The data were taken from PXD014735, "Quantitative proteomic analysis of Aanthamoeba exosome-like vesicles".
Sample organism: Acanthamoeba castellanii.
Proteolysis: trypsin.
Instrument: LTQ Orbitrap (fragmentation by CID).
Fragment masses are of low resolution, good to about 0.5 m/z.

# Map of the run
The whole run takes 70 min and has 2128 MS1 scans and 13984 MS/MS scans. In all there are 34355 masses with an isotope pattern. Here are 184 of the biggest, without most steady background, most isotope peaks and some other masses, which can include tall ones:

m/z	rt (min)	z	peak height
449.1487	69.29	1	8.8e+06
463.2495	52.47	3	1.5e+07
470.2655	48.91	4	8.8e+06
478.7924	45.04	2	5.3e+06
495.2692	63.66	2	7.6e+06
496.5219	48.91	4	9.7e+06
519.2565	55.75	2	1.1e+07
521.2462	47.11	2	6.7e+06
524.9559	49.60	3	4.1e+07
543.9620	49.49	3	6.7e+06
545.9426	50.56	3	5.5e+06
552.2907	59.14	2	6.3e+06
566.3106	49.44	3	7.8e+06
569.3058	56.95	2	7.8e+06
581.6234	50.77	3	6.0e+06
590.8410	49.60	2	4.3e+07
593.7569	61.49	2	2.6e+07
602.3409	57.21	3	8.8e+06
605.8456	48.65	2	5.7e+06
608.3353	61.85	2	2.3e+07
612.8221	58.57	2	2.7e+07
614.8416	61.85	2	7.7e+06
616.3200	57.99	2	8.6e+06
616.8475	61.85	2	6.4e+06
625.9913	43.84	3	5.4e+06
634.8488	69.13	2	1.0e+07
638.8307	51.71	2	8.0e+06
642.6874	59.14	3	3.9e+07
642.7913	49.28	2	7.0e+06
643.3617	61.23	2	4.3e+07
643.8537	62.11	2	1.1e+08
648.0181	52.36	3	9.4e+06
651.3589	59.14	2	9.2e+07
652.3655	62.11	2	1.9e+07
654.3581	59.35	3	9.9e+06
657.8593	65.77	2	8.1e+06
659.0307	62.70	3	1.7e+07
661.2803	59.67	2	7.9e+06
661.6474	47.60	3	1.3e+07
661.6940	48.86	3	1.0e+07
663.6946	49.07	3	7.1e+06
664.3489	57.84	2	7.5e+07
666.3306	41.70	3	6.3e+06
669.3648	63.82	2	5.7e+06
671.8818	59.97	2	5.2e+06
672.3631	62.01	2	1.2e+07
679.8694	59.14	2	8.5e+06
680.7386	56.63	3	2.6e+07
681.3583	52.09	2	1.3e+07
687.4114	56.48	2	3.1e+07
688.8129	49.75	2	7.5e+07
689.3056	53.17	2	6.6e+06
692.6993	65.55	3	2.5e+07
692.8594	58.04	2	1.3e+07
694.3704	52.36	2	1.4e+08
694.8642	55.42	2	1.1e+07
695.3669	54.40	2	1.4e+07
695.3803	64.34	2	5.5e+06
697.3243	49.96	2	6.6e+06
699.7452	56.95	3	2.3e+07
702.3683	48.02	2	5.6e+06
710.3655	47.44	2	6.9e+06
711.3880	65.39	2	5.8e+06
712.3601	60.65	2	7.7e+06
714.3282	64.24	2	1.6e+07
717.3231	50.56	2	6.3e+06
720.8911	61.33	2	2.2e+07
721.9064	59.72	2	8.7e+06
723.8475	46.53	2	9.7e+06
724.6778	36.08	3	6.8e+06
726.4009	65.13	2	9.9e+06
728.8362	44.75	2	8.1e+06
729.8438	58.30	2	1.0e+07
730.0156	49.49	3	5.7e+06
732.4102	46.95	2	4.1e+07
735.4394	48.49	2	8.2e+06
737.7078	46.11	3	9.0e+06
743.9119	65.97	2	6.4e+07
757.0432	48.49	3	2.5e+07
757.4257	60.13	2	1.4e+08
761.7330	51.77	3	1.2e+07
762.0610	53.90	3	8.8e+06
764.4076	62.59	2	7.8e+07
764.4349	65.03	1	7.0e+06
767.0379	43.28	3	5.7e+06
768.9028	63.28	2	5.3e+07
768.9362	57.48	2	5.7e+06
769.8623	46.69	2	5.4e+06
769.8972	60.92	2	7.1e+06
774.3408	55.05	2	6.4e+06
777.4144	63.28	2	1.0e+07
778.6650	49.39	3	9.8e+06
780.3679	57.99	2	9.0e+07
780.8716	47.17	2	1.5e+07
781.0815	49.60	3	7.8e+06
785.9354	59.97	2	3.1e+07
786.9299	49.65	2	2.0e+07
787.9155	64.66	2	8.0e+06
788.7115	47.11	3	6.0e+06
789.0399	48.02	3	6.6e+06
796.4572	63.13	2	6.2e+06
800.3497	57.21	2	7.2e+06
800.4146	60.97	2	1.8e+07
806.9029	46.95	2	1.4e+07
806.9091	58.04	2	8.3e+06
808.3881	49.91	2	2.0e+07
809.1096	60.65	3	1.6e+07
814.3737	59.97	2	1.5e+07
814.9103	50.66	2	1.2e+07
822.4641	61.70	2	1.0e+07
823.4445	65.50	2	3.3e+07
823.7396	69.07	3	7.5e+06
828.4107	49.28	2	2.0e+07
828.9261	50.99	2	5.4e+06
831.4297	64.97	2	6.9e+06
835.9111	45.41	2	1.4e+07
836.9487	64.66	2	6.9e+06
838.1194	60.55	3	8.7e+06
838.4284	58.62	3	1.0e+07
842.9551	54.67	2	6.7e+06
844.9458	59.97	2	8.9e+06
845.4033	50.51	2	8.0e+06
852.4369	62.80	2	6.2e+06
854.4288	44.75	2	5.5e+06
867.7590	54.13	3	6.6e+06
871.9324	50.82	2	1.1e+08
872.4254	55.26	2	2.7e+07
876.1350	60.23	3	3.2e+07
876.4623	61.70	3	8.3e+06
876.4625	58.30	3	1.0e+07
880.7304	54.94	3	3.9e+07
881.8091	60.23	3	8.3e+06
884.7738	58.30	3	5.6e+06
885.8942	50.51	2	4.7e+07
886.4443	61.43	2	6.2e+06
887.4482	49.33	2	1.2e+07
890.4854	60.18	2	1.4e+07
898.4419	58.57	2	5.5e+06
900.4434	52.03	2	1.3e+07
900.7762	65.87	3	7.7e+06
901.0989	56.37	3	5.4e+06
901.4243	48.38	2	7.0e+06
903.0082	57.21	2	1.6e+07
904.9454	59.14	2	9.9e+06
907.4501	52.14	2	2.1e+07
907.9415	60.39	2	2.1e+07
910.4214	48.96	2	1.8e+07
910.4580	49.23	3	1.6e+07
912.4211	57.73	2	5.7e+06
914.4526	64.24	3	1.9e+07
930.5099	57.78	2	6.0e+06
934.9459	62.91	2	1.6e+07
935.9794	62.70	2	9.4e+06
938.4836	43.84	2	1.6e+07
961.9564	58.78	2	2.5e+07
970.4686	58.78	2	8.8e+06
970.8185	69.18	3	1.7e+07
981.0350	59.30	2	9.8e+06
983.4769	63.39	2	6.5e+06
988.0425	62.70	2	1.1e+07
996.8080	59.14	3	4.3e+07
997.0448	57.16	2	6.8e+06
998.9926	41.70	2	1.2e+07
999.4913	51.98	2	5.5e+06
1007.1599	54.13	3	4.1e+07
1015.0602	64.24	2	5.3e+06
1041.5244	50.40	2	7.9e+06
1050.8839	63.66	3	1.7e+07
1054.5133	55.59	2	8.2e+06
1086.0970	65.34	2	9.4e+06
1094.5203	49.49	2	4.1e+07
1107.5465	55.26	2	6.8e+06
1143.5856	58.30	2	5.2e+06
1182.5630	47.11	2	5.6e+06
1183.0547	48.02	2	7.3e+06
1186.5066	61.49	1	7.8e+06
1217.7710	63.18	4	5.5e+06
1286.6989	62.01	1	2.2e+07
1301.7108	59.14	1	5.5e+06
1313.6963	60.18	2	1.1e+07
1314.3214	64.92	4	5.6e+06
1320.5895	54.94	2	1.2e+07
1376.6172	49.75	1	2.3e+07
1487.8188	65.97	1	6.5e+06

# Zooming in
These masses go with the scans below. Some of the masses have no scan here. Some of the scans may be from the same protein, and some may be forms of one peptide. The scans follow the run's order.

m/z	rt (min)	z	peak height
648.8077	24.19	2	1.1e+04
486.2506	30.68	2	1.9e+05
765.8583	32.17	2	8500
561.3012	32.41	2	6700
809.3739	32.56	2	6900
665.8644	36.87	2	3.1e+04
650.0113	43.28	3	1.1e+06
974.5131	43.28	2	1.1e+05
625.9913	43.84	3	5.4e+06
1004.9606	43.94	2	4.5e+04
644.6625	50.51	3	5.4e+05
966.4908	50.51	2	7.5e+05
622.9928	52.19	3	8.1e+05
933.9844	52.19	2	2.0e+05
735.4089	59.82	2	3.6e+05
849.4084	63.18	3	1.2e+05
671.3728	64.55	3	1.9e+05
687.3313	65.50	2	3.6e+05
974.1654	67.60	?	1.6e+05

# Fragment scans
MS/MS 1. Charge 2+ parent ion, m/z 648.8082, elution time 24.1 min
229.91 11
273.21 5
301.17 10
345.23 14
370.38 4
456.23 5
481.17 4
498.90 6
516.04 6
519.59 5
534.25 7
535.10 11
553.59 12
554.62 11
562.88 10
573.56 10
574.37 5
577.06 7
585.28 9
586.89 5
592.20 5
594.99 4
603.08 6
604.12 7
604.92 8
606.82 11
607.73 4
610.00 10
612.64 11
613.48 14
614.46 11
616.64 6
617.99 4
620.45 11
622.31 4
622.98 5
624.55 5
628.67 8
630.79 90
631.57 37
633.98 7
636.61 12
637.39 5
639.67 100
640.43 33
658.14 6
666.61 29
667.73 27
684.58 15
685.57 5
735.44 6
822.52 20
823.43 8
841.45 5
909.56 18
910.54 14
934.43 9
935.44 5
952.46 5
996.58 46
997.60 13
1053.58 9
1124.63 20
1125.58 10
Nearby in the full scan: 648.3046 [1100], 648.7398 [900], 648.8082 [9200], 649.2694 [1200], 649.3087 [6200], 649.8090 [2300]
Rank 1: TAGASSSDFQTPK, confident
Source protein: Uncharacterized protein (ACA1_251620, L8H9T1)
Ion assignments:
273.21,a4
301.17,b4
345.23,y3
370.38,b5-H2O
498.90,y9++
562.88,y11++
620.45,y5
639.67,precursor-H2O++
735.44,y6
822.52,y7
823.43,y7 iso1
909.56,y8
934.43,b10-H2O
952.46,b10
996.58,y9
997.60,y9 iso1
1053.58,b11
1124.63,y11
1125.58,y11 iso1

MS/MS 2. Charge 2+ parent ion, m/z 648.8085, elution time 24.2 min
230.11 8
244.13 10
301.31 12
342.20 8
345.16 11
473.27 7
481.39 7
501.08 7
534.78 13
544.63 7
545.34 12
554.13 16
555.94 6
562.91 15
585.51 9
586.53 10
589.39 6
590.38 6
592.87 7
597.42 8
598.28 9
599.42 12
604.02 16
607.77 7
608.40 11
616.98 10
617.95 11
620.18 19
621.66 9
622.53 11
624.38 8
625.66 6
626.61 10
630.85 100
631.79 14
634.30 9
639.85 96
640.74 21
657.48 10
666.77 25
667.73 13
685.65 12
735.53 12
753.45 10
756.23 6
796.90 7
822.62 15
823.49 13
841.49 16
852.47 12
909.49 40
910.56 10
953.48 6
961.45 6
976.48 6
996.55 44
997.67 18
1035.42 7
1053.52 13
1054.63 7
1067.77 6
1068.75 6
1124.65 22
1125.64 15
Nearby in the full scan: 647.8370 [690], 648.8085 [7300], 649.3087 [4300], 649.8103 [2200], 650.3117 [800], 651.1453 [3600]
The same precursor as scan 1 and at about the same time. The peaks in common include that scan's b11, y3, y6, y7, y8, y9, y11 and y11++.
Rank 1: TAGASSSDFQTPK, confident
Source protein: Uncharacterized protein (ACA1_251620, L8H9T1)
Ion assignments:
230.11,b3
244.13,y2
301.31,b4
345.16,y3
473.27,y4
562.91,y11++
589.39,y12-H2O++
639.85,precursor-H2O++
735.53,y6
822.62,y7
909.49,y8
910.56,y8 iso1
996.55,y9
997.67,y9 iso1
1035.42,b11-H2O
1053.52,b11
1054.63,b11 iso1
1067.77,y10
1124.65,y11
1125.64,y11 iso1

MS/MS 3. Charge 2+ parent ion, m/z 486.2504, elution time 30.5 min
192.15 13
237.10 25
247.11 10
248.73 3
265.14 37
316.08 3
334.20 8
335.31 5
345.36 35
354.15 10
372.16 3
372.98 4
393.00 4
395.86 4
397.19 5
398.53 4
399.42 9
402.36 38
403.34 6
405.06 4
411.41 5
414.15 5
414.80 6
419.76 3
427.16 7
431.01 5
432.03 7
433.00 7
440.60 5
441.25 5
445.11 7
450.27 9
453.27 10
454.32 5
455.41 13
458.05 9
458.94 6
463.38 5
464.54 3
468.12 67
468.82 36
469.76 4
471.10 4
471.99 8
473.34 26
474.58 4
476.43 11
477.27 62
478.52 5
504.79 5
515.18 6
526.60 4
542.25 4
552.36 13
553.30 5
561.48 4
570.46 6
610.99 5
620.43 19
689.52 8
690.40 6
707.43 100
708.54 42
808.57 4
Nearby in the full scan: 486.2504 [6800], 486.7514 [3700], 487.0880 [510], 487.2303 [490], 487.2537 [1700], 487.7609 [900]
Rank 1: YTSFAGAVR, confident
Source protein: Uncharacterized protein (ACA1_251620, L8H9T1)
Ion assignments:
237.10,a2
247.11,b2-H2O
265.14,b2
334.20,b3-H2O
345.36,y3
402.36,y4
403.34,y4 iso1
473.34,y5
477.27,precursor-H2O++
552.36,b5-H2O
553.30,b5-H2O iso1
570.46,b5
620.43,y6
689.52,y7-H2O
707.43,y7
708.54,y7 iso1
808.57,y8

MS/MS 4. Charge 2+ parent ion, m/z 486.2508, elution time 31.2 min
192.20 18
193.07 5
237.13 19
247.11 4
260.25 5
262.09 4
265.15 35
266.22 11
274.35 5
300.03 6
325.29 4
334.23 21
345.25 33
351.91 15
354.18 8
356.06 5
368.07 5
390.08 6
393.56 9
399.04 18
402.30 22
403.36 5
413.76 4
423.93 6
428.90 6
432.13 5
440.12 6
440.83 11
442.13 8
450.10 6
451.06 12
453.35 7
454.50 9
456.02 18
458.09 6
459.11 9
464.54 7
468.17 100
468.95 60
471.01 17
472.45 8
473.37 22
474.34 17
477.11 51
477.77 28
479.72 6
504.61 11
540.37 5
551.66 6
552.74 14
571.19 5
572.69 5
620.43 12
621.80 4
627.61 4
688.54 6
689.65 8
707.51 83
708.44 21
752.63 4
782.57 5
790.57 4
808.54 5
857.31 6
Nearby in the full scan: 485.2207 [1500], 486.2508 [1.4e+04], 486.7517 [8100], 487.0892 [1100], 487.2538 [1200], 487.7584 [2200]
The same precursor as scan 3. Shared peaks include scan 3's b2, y3, y4, y5, y6, y7 and y8.
Rank 1: YTSFAGAVR, confident
Source protein: Uncharacterized protein (ACA1_251620, L8H9T1)
Ion assignments:
237.13,a2
247.11,b2-H2O
265.15,b2
274.35,y2
334.23,b3-H2O
345.25,y3
354.18,y7++
402.30,y4
403.36,y4 iso1
473.37,y5
477.11,precursor-H2O++
620.43,y6
707.51,y7
708.44,y7 iso1
790.57,y8-H2O
808.54,y8

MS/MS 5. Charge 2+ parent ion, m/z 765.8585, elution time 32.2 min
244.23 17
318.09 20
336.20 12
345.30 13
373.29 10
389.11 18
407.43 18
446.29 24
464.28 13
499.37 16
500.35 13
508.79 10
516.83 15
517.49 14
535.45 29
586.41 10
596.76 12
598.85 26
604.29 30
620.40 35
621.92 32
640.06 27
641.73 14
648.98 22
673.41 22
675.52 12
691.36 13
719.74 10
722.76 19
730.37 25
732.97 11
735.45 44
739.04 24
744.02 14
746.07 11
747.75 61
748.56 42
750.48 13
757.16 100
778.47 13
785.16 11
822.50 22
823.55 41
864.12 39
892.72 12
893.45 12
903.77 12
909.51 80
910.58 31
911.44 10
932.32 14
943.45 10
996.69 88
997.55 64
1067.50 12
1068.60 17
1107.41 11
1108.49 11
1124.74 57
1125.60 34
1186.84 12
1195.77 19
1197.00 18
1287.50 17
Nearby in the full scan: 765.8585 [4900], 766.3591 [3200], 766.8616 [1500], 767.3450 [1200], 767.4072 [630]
Against scan 2, the neutral mass is about 234.10 Da heavier. The peaks in common include scan 2's y2, y3, y6, y7, y8, y9, y10 and y11. Moved by the same mass: scan 2's b3 to 464.28 (b5 here), b4 to 535.45 (b6 here), b11 to 1287.50 (b13 here).
Rank 1: SFTAGASSSDFQTPK, confident
Source protein: Uncharacterized protein (ACA1_251620, L8H9T1)
Ion assignments:
244.23,y2
318.09,b3-H2O
336.20,b3
345.30,y3
407.43,b4
446.29,b5-H2O
464.28,b5
535.45,b6
604.29,b7-H2O
620.40,y5
648.98,y13++
691.36,b8-H2O
722.76,y14++
735.45,y6
757.16,precursor-H2O++
778.47,b9-H2O
822.50,y7
893.45,b10-H2O
909.51,y8
910.58,y8 iso1
996.69,y9
997.55,y9 iso1
1067.50,y10
1124.74,y11
1125.60,y11 iso1
1195.77,y12
1287.50,b13

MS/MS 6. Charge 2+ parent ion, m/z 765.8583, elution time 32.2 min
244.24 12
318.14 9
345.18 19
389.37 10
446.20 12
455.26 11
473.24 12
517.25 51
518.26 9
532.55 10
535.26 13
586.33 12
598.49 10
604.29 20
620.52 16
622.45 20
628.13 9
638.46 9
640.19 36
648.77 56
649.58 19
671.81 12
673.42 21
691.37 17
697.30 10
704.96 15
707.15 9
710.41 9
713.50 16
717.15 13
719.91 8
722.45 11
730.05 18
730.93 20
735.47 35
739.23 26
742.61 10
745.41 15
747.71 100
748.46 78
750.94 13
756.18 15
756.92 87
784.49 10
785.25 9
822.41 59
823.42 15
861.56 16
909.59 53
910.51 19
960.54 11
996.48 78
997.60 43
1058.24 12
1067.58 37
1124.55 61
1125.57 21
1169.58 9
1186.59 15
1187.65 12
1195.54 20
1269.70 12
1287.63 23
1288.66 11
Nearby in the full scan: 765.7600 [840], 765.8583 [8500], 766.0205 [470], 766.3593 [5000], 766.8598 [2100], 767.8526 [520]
The same precursor as scan 5 and at about the same time. The peaks in common include that scan's y7, y8, y9, y10, y11, y12, y13++ and y14++.
Rank 1: SFTAGASSSDFQTPK, confident
Source protein: Uncharacterized protein (ACA1_251620, L8H9T1)
Ion assignments:
244.24,y2
318.14,b3-H2O
345.18,y3
446.20,b5-H2O
455.26,y4-H2O or y8++
473.24,y4
517.25,b6-H2O
518.26,b6-H2O iso1
535.26,b6
598.49,y12++
604.29,b7-H2O
620.52,y5
622.45,b7
648.77,y13++
691.37,b8-H2O
722.45,y14++
735.47,y6
756.92,precursor-H2O++
822.41,y7
823.42,y7 iso1
909.59,y8
910.51,y8 iso1
996.48,y9
997.60,y9 iso1
1067.58,y10
1124.55,y11
1125.57,y11 iso1
1169.58,b12-NH3
1186.59,b12
1187.65,b12 iso1
1195.54,y12
1287.63,b13
1288.66,b13 iso1

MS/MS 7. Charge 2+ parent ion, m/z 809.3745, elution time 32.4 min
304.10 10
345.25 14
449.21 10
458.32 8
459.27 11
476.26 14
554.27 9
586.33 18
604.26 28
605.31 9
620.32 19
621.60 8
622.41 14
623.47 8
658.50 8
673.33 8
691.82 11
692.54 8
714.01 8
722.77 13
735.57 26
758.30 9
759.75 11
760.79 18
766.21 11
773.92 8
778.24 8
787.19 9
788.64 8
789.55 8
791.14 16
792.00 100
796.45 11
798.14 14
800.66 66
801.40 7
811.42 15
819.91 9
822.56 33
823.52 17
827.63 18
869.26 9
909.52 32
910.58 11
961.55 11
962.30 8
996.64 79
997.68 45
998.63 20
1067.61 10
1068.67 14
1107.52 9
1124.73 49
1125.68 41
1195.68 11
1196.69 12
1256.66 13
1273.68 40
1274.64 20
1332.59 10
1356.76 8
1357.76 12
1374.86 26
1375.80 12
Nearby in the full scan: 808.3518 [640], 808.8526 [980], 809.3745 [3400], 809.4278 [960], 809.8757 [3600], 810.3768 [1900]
Compared with scan 5, this peptide measures about 87.03 Da heavier. The peaks in common include scan 5's y6, y7, y8, y9, y10, y11, y12 and y14++. Shifted by that mass: scan 5's b6 to 622.41 (b7 here), b13 to 1374.86 (b14 here).
Rank 1: SSFTAGASSSDFQTPK, confident
Source protein: Uncharacterized protein (ACA1_251620, L8H9T1)
Ion assignments:
345.25,y3
476.26,b5-H2O
620.32,y5
622.41,b7
692.54,b8-NH3
722.77,y14++
735.57,y6
766.21,y15++
796.45,b9
800.66,precursor-H2O++
822.56,y7
823.52,y7 iso1
909.52,y8
910.58,y8 iso1
996.64,y9
997.68,y9 iso1
1067.61,y10
1124.73,y11
1125.68,y11 iso1
1195.68,y12
1256.66,b13-NH3
1273.68,b13
1274.64,b13 iso1
1356.76,b14-H2O
1357.76,b14-NH3
1374.86,b14
1375.80,b14 iso1

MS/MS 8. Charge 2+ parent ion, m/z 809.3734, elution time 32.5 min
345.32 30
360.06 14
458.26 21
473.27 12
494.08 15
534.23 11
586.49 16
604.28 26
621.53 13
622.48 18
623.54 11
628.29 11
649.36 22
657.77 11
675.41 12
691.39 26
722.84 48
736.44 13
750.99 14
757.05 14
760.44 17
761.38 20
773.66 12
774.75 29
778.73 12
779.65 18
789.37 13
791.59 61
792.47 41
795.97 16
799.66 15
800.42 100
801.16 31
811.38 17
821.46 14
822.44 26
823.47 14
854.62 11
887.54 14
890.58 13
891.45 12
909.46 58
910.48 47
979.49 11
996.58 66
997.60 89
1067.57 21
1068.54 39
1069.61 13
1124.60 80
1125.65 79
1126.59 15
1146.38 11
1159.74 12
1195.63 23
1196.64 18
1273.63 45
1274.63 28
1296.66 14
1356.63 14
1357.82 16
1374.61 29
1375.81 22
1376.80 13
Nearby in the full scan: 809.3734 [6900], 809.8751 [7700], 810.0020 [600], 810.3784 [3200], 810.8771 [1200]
Same precursor as scan 7 and at about the same time. Recurring here: scan 7's y3, y7, y8, y9, y10, y11, y12 and y14++.
Rank 1: SSFTAGASSSDFQTPK, confident
Source protein: Uncharacterized protein (ACA1_251620, L8H9T1)
Ion assignments:
345.32,y3
473.27,y4
604.28,b7-H2O
622.48,b7
691.39,b8-H2O
722.84,y14++
800.42,precursor-H2O++
822.44,y7
823.47,y7 iso1
909.46,y8
979.49,y9-NH3
996.58,y9
1067.57,y10
1124.60,y11
1195.63,y12
1196.64,y12 iso1
1273.63,b13
1274.63,b13 iso1
1296.66,y13
1356.63,b14-H2O
1374.61,b14
1375.81,b14 iso1

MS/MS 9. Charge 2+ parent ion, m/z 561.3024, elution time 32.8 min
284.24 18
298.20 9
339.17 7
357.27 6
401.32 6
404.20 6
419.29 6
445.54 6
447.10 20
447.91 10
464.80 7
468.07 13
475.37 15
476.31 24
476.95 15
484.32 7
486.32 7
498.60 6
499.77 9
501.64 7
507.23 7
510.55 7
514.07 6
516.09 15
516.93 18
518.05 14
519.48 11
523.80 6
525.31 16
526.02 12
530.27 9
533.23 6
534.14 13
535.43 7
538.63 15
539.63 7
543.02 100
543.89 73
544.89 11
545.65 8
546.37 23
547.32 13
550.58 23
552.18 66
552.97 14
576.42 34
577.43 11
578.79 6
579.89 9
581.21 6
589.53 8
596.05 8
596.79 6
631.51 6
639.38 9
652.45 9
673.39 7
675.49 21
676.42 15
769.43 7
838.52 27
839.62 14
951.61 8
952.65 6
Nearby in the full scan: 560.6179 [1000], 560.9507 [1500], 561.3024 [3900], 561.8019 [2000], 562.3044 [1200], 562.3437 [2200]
Rank 1: VAIYVTDNAR, confident
Source protein: Uncharacterized protein (ACA1_251620, L8H9T1)
Ion assignments:
284.24,b3
419.29,a4
475.37,y4
476.31,y8++
546.37,b5
552.18,precursor-H2O++
576.42,y5
577.43,y5 iso1
675.49,y6
838.52,y7
839.62,y7 iso1
951.61,y8
952.65,y8 iso1

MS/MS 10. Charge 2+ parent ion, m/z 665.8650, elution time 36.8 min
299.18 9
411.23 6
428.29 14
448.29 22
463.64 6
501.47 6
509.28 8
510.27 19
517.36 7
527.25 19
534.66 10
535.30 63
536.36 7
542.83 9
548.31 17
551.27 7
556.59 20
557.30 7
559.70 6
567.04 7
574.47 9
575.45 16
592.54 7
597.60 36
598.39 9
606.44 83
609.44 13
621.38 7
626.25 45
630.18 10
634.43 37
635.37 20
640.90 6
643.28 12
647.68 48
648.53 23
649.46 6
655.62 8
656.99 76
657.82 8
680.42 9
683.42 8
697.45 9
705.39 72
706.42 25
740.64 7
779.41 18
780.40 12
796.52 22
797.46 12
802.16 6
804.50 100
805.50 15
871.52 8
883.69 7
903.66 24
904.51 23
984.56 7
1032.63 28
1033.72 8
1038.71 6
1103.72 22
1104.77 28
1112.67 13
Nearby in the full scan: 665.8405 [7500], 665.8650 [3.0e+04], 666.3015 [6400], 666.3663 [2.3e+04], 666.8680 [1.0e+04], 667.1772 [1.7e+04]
Rank 1: LNAEVVAVSVDSK, confident
Source protein: thioredoxin-dependent peroxiredoxin (ACA1_158790, L8H9D0)
Ion assignments:
299.18,b3
411.23,b4-NH3
428.29,b4
448.29,y4
509.28,b5-H2O
510.27,b5-NH3
527.25,b5
535.30,y5
536.36,y5 iso1
609.44,y12++ or b6-NH3
626.25,b6
634.43,y6
635.37,y6 iso1
656.99,precursor-H2O++
680.42,b7-NH3
697.45,b7
705.39,y7
706.42,y7 iso1
779.41,b8-NH3
796.52,b8
797.46,b8 iso1
804.50,y8
805.50,y8 iso1
883.69,b9
903.66,y9
1032.63,y10
1033.72,y10 iso1
1103.72,y11

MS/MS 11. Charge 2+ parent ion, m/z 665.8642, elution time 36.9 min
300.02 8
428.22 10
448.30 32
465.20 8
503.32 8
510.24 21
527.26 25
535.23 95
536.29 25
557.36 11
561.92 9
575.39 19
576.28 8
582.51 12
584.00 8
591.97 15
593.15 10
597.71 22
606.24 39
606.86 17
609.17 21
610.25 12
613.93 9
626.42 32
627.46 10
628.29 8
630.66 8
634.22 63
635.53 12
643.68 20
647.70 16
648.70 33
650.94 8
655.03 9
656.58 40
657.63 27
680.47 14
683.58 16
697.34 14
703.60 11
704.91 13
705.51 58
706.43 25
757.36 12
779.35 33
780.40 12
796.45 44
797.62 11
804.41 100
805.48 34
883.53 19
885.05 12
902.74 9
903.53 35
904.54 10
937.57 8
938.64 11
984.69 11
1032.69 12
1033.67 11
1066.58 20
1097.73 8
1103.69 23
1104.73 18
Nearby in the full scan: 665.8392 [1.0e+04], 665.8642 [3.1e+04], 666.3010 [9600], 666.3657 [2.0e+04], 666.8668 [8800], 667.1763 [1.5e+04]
The same precursor as scan 10 and at about the same time. Shared peaks include scan 10's y4, y5, y6, y7, y8, y9, y10 and y11.
Rank 1: LNAEVVAVSVDSK, confident
Source protein: thioredoxin-dependent peroxiredoxin (ACA1_158790, L8H9D0)
Ion assignments:
428.22,b4
448.30,y4
510.24,b5-NH3
527.26,b5
535.23,y5
536.29,y5 iso1
626.42,b6
627.46,b6 iso1
634.22,y6
656.58,precursor-H2O++
680.47,b7-NH3
697.34,b7
705.51,y7
706.43,y7 iso1
796.45,b8
797.62,b8 iso1
804.41,y8
805.48,y8 iso1
883.53,b9
903.53,y9
904.54,y9 iso1
1032.69,y10
1097.73,b11
1103.69,y11
1104.73,y11 iso1

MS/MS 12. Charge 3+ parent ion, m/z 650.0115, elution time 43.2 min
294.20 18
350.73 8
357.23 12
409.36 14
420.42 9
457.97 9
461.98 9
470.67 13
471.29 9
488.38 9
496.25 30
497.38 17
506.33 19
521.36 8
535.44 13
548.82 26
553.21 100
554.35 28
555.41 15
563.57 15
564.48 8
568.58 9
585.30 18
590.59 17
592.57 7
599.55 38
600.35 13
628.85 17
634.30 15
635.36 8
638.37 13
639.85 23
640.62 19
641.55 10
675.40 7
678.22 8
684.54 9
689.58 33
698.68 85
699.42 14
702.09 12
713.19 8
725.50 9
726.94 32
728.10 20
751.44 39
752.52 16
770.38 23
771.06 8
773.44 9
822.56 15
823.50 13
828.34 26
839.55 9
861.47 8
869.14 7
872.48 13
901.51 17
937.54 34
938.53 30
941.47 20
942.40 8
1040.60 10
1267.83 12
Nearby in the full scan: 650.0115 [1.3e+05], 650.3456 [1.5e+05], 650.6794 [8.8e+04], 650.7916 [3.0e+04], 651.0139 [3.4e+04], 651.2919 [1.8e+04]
Rank 1: VQKPAPAFTADAVVGSDFK, confident
Source protein: thioredoxin-dependent peroxiredoxin (ACA1_158790, L8H9D0)
Ion assignments:
294.20,y2
409.36,y3
420.42,b8++
461.98,b9-H2O++
470.67,b9++
496.25,y4
506.33,b10++ or b5-H2O
553.21,y5
554.35,y5 iso1
599.55,b12++
628.85,y12++
634.30,y6-H2O
639.85,b13-H2O++
675.40,b7-NH3
689.58,b14-H2O++
698.68,b14++
713.19,y14++
726.94,b15++
751.44,y7
752.52,y7 iso1
770.38,b16++
822.56,y8 or b8-NH3
839.55,b8
901.51,b18++
937.54,y9

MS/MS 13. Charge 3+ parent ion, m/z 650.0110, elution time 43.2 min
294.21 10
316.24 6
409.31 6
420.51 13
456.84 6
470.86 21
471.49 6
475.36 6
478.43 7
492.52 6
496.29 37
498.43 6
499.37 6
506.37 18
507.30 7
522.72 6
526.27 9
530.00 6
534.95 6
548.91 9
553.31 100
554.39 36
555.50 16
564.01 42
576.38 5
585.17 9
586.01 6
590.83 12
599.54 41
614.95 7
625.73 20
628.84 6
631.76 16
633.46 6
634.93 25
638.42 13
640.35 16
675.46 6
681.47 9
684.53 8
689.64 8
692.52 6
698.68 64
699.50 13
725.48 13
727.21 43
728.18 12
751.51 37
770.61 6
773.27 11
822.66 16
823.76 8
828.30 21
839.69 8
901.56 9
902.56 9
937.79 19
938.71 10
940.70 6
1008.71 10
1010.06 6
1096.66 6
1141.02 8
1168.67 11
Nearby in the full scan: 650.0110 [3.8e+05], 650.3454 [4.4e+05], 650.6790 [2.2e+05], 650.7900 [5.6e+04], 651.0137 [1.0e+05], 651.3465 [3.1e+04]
The same precursor as scan 12 and at about the same time. Recurring here: that scan's b16++, b18++, y2, y3, y4, y5, y7 and y12++.
Rank 1: VQKPAPAFTADAVVGSDFK, confident
Source protein: thioredoxin-dependent peroxiredoxin (ACA1_158790, L8H9D0)
Ion assignments:
294.21,y2
409.31,y3
420.51,b8++
470.86,b9++
496.29,y4
506.37,b10++ or b5-H2O
553.31,y5
554.39,y5 iso1
564.01,b11++
599.54,b12++
628.84,y12++
675.46,b7-NH3
689.64,b14-H2O++
692.52,b7
698.68,b14++
727.21,b15++
751.51,y7
770.61,b16++
822.66,y8
823.76,y8 iso1
828.30,b17++
839.69,b8
901.56,b18++
940.70,b9
1008.71,y10

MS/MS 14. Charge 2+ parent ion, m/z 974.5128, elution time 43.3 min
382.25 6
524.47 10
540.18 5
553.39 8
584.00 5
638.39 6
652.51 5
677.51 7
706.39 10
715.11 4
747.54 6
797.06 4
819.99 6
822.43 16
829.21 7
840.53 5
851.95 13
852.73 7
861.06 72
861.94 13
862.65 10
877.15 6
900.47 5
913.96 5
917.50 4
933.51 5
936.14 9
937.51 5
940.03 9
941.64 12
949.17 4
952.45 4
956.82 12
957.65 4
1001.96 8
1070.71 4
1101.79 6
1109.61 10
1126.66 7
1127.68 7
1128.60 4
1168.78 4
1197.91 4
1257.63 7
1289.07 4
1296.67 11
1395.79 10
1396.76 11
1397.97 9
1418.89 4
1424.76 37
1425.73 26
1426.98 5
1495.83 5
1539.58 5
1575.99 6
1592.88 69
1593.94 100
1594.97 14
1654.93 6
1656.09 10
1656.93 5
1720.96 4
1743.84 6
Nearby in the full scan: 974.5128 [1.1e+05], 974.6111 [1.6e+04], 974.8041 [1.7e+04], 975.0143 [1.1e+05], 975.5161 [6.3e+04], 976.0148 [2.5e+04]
Rank 1: VQKPAPAFTADAVVGSDFK, confident
Source protein: thioredoxin-dependent peroxiredoxin (ACA1_158790, L8H9D0)
Ion assignments:
524.47,b5
553.39,y5
652.51,y6
797.06,y16++
822.43,y8 or b8-NH3
851.95,y17-H2O++
861.06,y17++
937.51,y9
1109.61,y11
1126.66,b11
1296.67,b13
1395.79,b14
1396.76,b14 iso1
1424.76,y14
1425.73,y14 iso1
1495.83,y15
1592.88,y16
1654.93,b17
1720.96,y17

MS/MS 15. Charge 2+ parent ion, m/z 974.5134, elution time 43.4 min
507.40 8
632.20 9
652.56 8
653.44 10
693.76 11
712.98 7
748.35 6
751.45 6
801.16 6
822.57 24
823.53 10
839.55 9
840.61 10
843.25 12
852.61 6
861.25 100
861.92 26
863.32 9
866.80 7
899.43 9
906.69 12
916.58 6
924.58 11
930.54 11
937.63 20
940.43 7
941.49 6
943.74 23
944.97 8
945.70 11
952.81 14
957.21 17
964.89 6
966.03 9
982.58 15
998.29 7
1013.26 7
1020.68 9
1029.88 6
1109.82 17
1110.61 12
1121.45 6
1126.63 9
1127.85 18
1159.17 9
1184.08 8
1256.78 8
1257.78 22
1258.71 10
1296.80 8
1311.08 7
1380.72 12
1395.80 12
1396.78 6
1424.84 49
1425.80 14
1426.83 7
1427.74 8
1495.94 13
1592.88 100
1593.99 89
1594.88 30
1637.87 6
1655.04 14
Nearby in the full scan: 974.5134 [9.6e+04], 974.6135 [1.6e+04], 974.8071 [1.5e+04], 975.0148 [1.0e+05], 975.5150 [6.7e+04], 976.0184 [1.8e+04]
The same neutral mass as scan 12, in a different charge state and at about the same time. Shared peaks include scan 12's b8, y7, y9 and y14++.
Rank 1: VQKPAPAFTADAVVGSDFK, confident
Source protein: thioredoxin-dependent peroxiredoxin (ACA1_158790, L8H9D0)
Ion assignments:
507.40,b5-NH3
652.56,y6
712.98,y14++
751.45,y7
822.57,y8 or b8-NH3
839.55,b8
861.25,y17++
937.63,y9
940.43,b9
1109.82,y11
1126.63,b11
1256.78,y12
1296.80,b13
1395.80,b14
1396.78,b14 iso1
1424.84,y14
1425.80,y14 iso1
1495.94,y15
1592.88,y16
1593.99,y16 iso1
1637.87,b17-NH3
1655.04,b17

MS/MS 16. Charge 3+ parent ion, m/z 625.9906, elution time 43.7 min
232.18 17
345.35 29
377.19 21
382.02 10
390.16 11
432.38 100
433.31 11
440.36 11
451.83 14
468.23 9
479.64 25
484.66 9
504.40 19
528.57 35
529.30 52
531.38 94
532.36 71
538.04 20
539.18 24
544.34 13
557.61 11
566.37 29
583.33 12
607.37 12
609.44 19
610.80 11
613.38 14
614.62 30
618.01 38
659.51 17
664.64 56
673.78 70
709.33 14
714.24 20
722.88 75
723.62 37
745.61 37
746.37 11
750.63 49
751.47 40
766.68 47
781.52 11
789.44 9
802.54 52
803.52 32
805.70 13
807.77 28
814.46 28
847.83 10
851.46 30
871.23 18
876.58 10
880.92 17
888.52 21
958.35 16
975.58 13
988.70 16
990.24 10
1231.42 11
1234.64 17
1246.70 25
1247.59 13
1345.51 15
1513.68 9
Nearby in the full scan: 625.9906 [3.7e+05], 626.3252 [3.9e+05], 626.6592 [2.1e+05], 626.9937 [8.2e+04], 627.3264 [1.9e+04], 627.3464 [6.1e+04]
Rank 1: KRLQ[Deamidated]Q[Deamidated]SAGGEGSGSGSLVR, likely
Source protein: WH2 motif domain containing protein (ACA1_112590, L8H454), if the peptide is right
Ion assignments:
382.02,y8++
529.30,b10++
531.38,y5
610.80,y14++
673.78,b14++
745.61,b16++
814.46,b7
851.46,b18++
1345.51,b14

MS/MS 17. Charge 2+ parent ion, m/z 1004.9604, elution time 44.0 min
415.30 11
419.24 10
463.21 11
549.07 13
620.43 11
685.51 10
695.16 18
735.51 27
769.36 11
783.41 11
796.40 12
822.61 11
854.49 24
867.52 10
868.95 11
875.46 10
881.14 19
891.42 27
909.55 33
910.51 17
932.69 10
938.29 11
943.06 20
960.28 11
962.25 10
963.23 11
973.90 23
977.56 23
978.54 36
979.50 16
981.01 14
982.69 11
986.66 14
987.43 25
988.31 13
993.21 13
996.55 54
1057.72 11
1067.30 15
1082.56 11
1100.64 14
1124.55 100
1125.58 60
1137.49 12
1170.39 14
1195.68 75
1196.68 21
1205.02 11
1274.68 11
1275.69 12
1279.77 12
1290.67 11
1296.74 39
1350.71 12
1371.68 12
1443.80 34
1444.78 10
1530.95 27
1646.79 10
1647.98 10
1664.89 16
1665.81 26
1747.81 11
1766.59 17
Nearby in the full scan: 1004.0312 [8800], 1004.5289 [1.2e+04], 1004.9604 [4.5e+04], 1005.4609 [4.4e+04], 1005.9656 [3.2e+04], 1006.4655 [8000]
Compared with scan 7, this peptide measures about 391.17 Da heavier. The peaks in common include scan 7's y5, y6, y7, y8, y9, y11 and y12. Shifted by that mass: scan 7's b13 to 1664.89 (b16 here).
Rank 1: IDYSSFTAGASSSDFQTPK, confident
Source protein: Uncharacterized protein (ACA1_251620, L8H9T1)
Ion assignments:
620.43,y5
685.51,a6
735.51,y6
796.40,b7-H2O
822.61,y7
867.52,b8-H2O
909.55,y8
910.51,y8 iso1
978.54,y9-H2O
996.55,y9
1082.56,b11-H2O
1100.64,b11
1124.55,y11
1125.58,y11 iso1
1195.68,y12
1196.68,y12 iso1
1274.68,b13
1296.74,y13
1371.68,b14-H2O
1443.80,y14
1444.78,y14 iso1
1530.95,y15
1646.79,b16-H2O
1647.98,b16-H2O iso1
1664.89,b16
1747.81,b17-H2O

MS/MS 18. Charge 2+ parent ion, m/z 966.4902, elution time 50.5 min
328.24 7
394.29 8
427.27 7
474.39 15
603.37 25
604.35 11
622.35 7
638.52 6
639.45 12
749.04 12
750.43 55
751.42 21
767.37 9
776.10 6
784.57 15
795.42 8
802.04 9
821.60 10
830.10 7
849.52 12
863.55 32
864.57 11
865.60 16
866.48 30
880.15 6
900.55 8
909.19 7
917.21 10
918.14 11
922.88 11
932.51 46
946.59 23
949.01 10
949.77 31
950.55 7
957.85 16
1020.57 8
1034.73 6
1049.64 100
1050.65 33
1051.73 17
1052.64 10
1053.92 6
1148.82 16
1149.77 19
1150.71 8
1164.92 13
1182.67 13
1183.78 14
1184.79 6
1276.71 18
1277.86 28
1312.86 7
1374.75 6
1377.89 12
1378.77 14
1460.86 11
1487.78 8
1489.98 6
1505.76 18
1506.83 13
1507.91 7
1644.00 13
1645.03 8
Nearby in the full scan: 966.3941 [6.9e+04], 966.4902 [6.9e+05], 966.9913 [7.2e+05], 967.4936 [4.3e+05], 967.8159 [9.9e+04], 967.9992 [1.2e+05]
Rank 1: VNNVQTQVWLFENANR, confident
Source protein: Uncharacterized protein (ACA1_251620, L8H9T1)
Ion assignments:
328.24,b3
427.27,b4
474.39,y4
603.37,y5
604.35,y5 iso1
638.52,b6-H2O
639.45,b6-NH3
750.43,y6
751.42,y6 iso1
767.37,b7-NH3
784.57,b7
863.55,y7
864.57,y7 iso1
865.60,b8-H2O
866.48,b8-NH3
917.21,y15++
957.85,precursor-H2O++
1049.64,y8
1050.65,y8 iso1
1148.82,y9
1182.67,b10
1276.71,y10
1312.86,b11-NH3
1377.89,y11
1487.78,y12-H2O
1505.76,y12
1506.83,y12 iso1
1644.00,b14
1645.03,b14 iso1

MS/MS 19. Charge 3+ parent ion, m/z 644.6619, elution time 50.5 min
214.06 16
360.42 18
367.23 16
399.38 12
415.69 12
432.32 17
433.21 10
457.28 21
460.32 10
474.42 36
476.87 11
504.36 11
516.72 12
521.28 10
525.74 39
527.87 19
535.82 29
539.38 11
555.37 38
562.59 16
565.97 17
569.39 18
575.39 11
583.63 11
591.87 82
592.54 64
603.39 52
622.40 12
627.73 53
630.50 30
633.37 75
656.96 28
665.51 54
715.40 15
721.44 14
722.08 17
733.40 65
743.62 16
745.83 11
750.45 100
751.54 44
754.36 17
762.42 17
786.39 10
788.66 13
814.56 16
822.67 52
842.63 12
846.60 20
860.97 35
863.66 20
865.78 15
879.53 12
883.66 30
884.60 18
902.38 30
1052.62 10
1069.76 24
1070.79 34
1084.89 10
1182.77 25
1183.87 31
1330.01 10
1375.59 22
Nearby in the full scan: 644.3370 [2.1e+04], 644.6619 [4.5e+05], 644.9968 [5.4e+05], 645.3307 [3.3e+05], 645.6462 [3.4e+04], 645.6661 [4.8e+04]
Same neutral mass as scan 18, at another charge and at about the same time. The peaks in common include that scan's b10, y4, y5, y6 and y7.
Rank 1: VNNVQTQVWLFENANR, confident
Source protein: Uncharacterized protein (ACA1_251620, L8H9T1)
Ion assignments:
360.42,y3
399.38,a4
432.32,y7++
474.42,y4
525.74,y8++
555.37,b5
565.97,y9-H2O++
591.87,b10++
603.39,y5
665.51,b11++
733.40,y6-NH3
750.45,y6
751.54,y6 iso1
822.67,b14++
863.66,y7
879.53,b15++
883.66,b8
884.60,b8 iso1
1052.62,b9-NH3
1069.76,b9
1182.77,b10

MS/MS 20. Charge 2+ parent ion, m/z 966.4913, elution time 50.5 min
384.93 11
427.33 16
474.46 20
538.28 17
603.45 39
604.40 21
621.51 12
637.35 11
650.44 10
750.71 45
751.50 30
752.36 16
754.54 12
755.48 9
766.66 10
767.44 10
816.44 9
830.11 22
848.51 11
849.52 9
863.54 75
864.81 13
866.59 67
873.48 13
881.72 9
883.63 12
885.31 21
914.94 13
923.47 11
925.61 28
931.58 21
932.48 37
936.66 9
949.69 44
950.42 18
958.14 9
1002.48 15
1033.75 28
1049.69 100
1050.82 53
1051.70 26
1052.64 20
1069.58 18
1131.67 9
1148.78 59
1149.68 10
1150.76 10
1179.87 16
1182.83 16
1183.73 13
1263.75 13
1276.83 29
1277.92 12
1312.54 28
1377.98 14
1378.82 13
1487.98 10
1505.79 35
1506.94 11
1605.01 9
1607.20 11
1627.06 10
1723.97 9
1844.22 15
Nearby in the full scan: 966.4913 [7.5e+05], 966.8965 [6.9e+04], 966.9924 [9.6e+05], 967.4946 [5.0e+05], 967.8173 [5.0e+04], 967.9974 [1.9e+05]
Same precursor as scan 18 and at about the same time. Recurring here: scan 18's y5, y6, y7, y8, y9, y10, y11 and y12.
Rank 1: VNNVQTQVWLFENANR, confident
Source protein: Uncharacterized protein (ACA1_251620, L8H9T1)
Ion assignments:
427.33,b4
474.46,y4
538.28,b5-NH3
603.45,y5
750.71,y6
766.66,b7-H2O
863.54,y7
866.59,b8-NH3
883.63,b8
1049.69,y8
1050.82,y8 iso1
1069.58,b9
1131.67,y9-NH3
1148.78,y9
1149.68,y9 iso1
1182.83,b10
1183.73,b10 iso1
1276.83,y10
1277.92,y10 iso1
1377.98,y11
1378.82,y11 iso1
1487.98,y12-H2O
1505.79,y12
1506.94,y12 iso1
1605.01,y13
1627.06,b14-NH3

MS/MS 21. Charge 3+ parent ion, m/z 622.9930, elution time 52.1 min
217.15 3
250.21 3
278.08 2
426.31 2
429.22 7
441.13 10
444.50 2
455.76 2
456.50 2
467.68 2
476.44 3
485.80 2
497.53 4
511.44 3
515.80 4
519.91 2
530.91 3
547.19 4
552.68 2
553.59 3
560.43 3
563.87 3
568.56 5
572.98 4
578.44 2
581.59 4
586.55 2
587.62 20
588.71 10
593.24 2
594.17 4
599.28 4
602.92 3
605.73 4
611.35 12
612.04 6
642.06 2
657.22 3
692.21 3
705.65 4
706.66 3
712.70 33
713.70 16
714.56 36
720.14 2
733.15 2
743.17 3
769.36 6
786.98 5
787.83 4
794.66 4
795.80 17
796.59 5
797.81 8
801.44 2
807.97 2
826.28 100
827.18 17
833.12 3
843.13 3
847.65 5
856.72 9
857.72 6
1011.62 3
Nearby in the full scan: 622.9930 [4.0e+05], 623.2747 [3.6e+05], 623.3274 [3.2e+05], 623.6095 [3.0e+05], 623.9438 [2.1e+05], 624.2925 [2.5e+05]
Rank 1: SEGGLGEMHIPLVADITK, confident
Source protein: thioredoxin-dependent peroxiredoxin (ACA1_158790, L8H9D0)
Ion assignments:
217.15,b2
547.19,y5
611.35,b12++
712.70,y13++
797.81,y15++
826.28,y16++
856.72,y8
857.72,y8 iso1

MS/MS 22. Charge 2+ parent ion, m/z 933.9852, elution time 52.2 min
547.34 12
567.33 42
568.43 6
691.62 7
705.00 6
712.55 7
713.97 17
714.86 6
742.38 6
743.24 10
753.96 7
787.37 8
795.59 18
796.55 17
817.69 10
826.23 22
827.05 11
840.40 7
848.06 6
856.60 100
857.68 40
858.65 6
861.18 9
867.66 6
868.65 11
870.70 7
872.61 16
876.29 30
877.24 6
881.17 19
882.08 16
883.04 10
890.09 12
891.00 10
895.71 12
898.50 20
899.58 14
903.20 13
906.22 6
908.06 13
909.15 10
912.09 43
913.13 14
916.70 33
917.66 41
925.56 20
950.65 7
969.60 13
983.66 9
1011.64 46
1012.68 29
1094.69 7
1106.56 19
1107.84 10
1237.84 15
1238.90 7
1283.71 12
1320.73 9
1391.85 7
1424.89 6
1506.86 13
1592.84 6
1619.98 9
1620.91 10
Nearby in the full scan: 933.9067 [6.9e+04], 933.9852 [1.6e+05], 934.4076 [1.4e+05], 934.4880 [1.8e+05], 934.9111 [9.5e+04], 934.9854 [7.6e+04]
The same neutral mass as scan 21, at another charge and at about the same time. Recurring here: that scan's y5, y8, y13++ and y16++.
Rank 1: SEGGLGEMHIPLVADITK, confident
Source protein: thioredoxin-dependent peroxiredoxin (ACA1_158790, L8H9D0)
Ion assignments:
547.34,y5
712.55,y13++
742.38,y7-NH3
743.24,b8-H2O
753.96,b15++
826.23,y16++
856.60,y8
857.68,y8 iso1
861.18,b17++
898.50,b9
899.58,b9 iso1
969.60,y9
1011.64,b10
1012.68,b10 iso1
1106.56,y10
1237.84,y11
1238.90,y11 iso1
1320.73,b13
1391.85,b14
1506.86,b15
1619.98,b16
1620.91,b16 iso1

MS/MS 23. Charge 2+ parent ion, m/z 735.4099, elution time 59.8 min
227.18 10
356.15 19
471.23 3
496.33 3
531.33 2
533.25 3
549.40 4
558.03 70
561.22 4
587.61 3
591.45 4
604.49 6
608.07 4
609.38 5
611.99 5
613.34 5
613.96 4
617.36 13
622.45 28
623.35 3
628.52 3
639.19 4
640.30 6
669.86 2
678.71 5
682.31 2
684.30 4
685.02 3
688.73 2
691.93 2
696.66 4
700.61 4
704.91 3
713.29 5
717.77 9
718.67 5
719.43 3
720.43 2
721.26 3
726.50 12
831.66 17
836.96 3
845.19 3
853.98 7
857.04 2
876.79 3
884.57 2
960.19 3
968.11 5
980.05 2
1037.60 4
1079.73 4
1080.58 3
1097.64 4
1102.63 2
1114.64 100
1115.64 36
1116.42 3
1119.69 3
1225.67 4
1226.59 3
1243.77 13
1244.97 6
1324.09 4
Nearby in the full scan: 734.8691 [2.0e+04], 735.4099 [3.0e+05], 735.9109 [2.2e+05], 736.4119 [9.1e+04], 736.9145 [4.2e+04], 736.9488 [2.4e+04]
Rank 1: LLEPGETIEDLLK, confident
Source protein: Fimbrin (ACA1_095080, L8GJG4)
Ion assignments:
227.18,b2
356.15,b3
471.23,y4-NH3
558.03,y10++
617.36,y5
622.45,y11++
726.50,precursor-H2O++
831.66,y7
1114.64,y10
1115.64,y10 iso1
1225.67,y11-H2O
1243.77,y11
1244.97,y11 iso1

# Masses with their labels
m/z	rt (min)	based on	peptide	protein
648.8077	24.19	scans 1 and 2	TAGASSSDFQTPK	Uncharacterized protein (L8H9T1)
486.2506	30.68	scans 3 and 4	YTSFAGAVR	Uncharacterized protein (L8H9T1)
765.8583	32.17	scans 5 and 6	SFTAGASSSDFQTPK	Uncharacterized protein (L8H9T1)
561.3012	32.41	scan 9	VAIYVTDNAR	Uncharacterized protein (L8H9T1)
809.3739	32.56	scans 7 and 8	SSFTAGASSSDFQTPK	Uncharacterized protein (L8H9T1)
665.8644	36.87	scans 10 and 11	LNAEVVAVSVDSK	thioredoxin-dependent peroxiredoxin (L8H9D0)
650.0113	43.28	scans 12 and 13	VQKPAPAFTADAVVGSDFK	thioredoxin-dependent peroxiredoxin (L8H9D0)
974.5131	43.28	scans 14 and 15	VQKPAPAFTADAVVGSDFK	thioredoxin-dependent peroxiredoxin (L8H9D0)
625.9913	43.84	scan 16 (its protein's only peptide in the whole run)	KRLQ[Deamidated]Q[Deamidated]SAGGEGSGSGSLVR (uncertain)	WH2 motif domain containing protein (L8H454), if the peptide is right (rests on one peptide)
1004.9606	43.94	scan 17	IDYSSFTAGASSSDFQTPK	Uncharacterized protein (L8H9T1)
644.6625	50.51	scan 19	VNNVQTQVWLFENANR	Uncharacterized protein (L8H9T1)
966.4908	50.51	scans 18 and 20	VNNVQTQVWLFENANR	Uncharacterized protein (L8H9T1)
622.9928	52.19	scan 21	SEGGLGEMHIPLVADITK	thioredoxin-dependent peroxiredoxin (L8H9D0)
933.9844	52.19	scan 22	SEGGLGEMHIPLVADITK	thioredoxin-dependent peroxiredoxin (L8H9D0)
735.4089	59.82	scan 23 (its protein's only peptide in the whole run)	LLEPGETIEDLLK	Fimbrin (L8GJG4) (rests on one peptide)
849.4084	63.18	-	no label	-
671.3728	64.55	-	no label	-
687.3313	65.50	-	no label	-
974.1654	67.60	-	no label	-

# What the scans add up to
- Scans 1, 2, 3, 4, 5, 6, 7, 8, 9, 17, 18, 19 and 20: 7 peptides of Uncharacterized protein (ACA1_251620, L8H9T1). These scans cover residues 114-138, 142-151 and 168-186 of its 244 residues.
- Scans 10, 11, 12, 13, 14, 15, 21 and 22: 3 peptides of thioredoxin-dependent peroxiredoxin (ACA1_158790, L8H9D0). These scans cover residues 23-41, 83-95 and 107-124 of its 217 residues.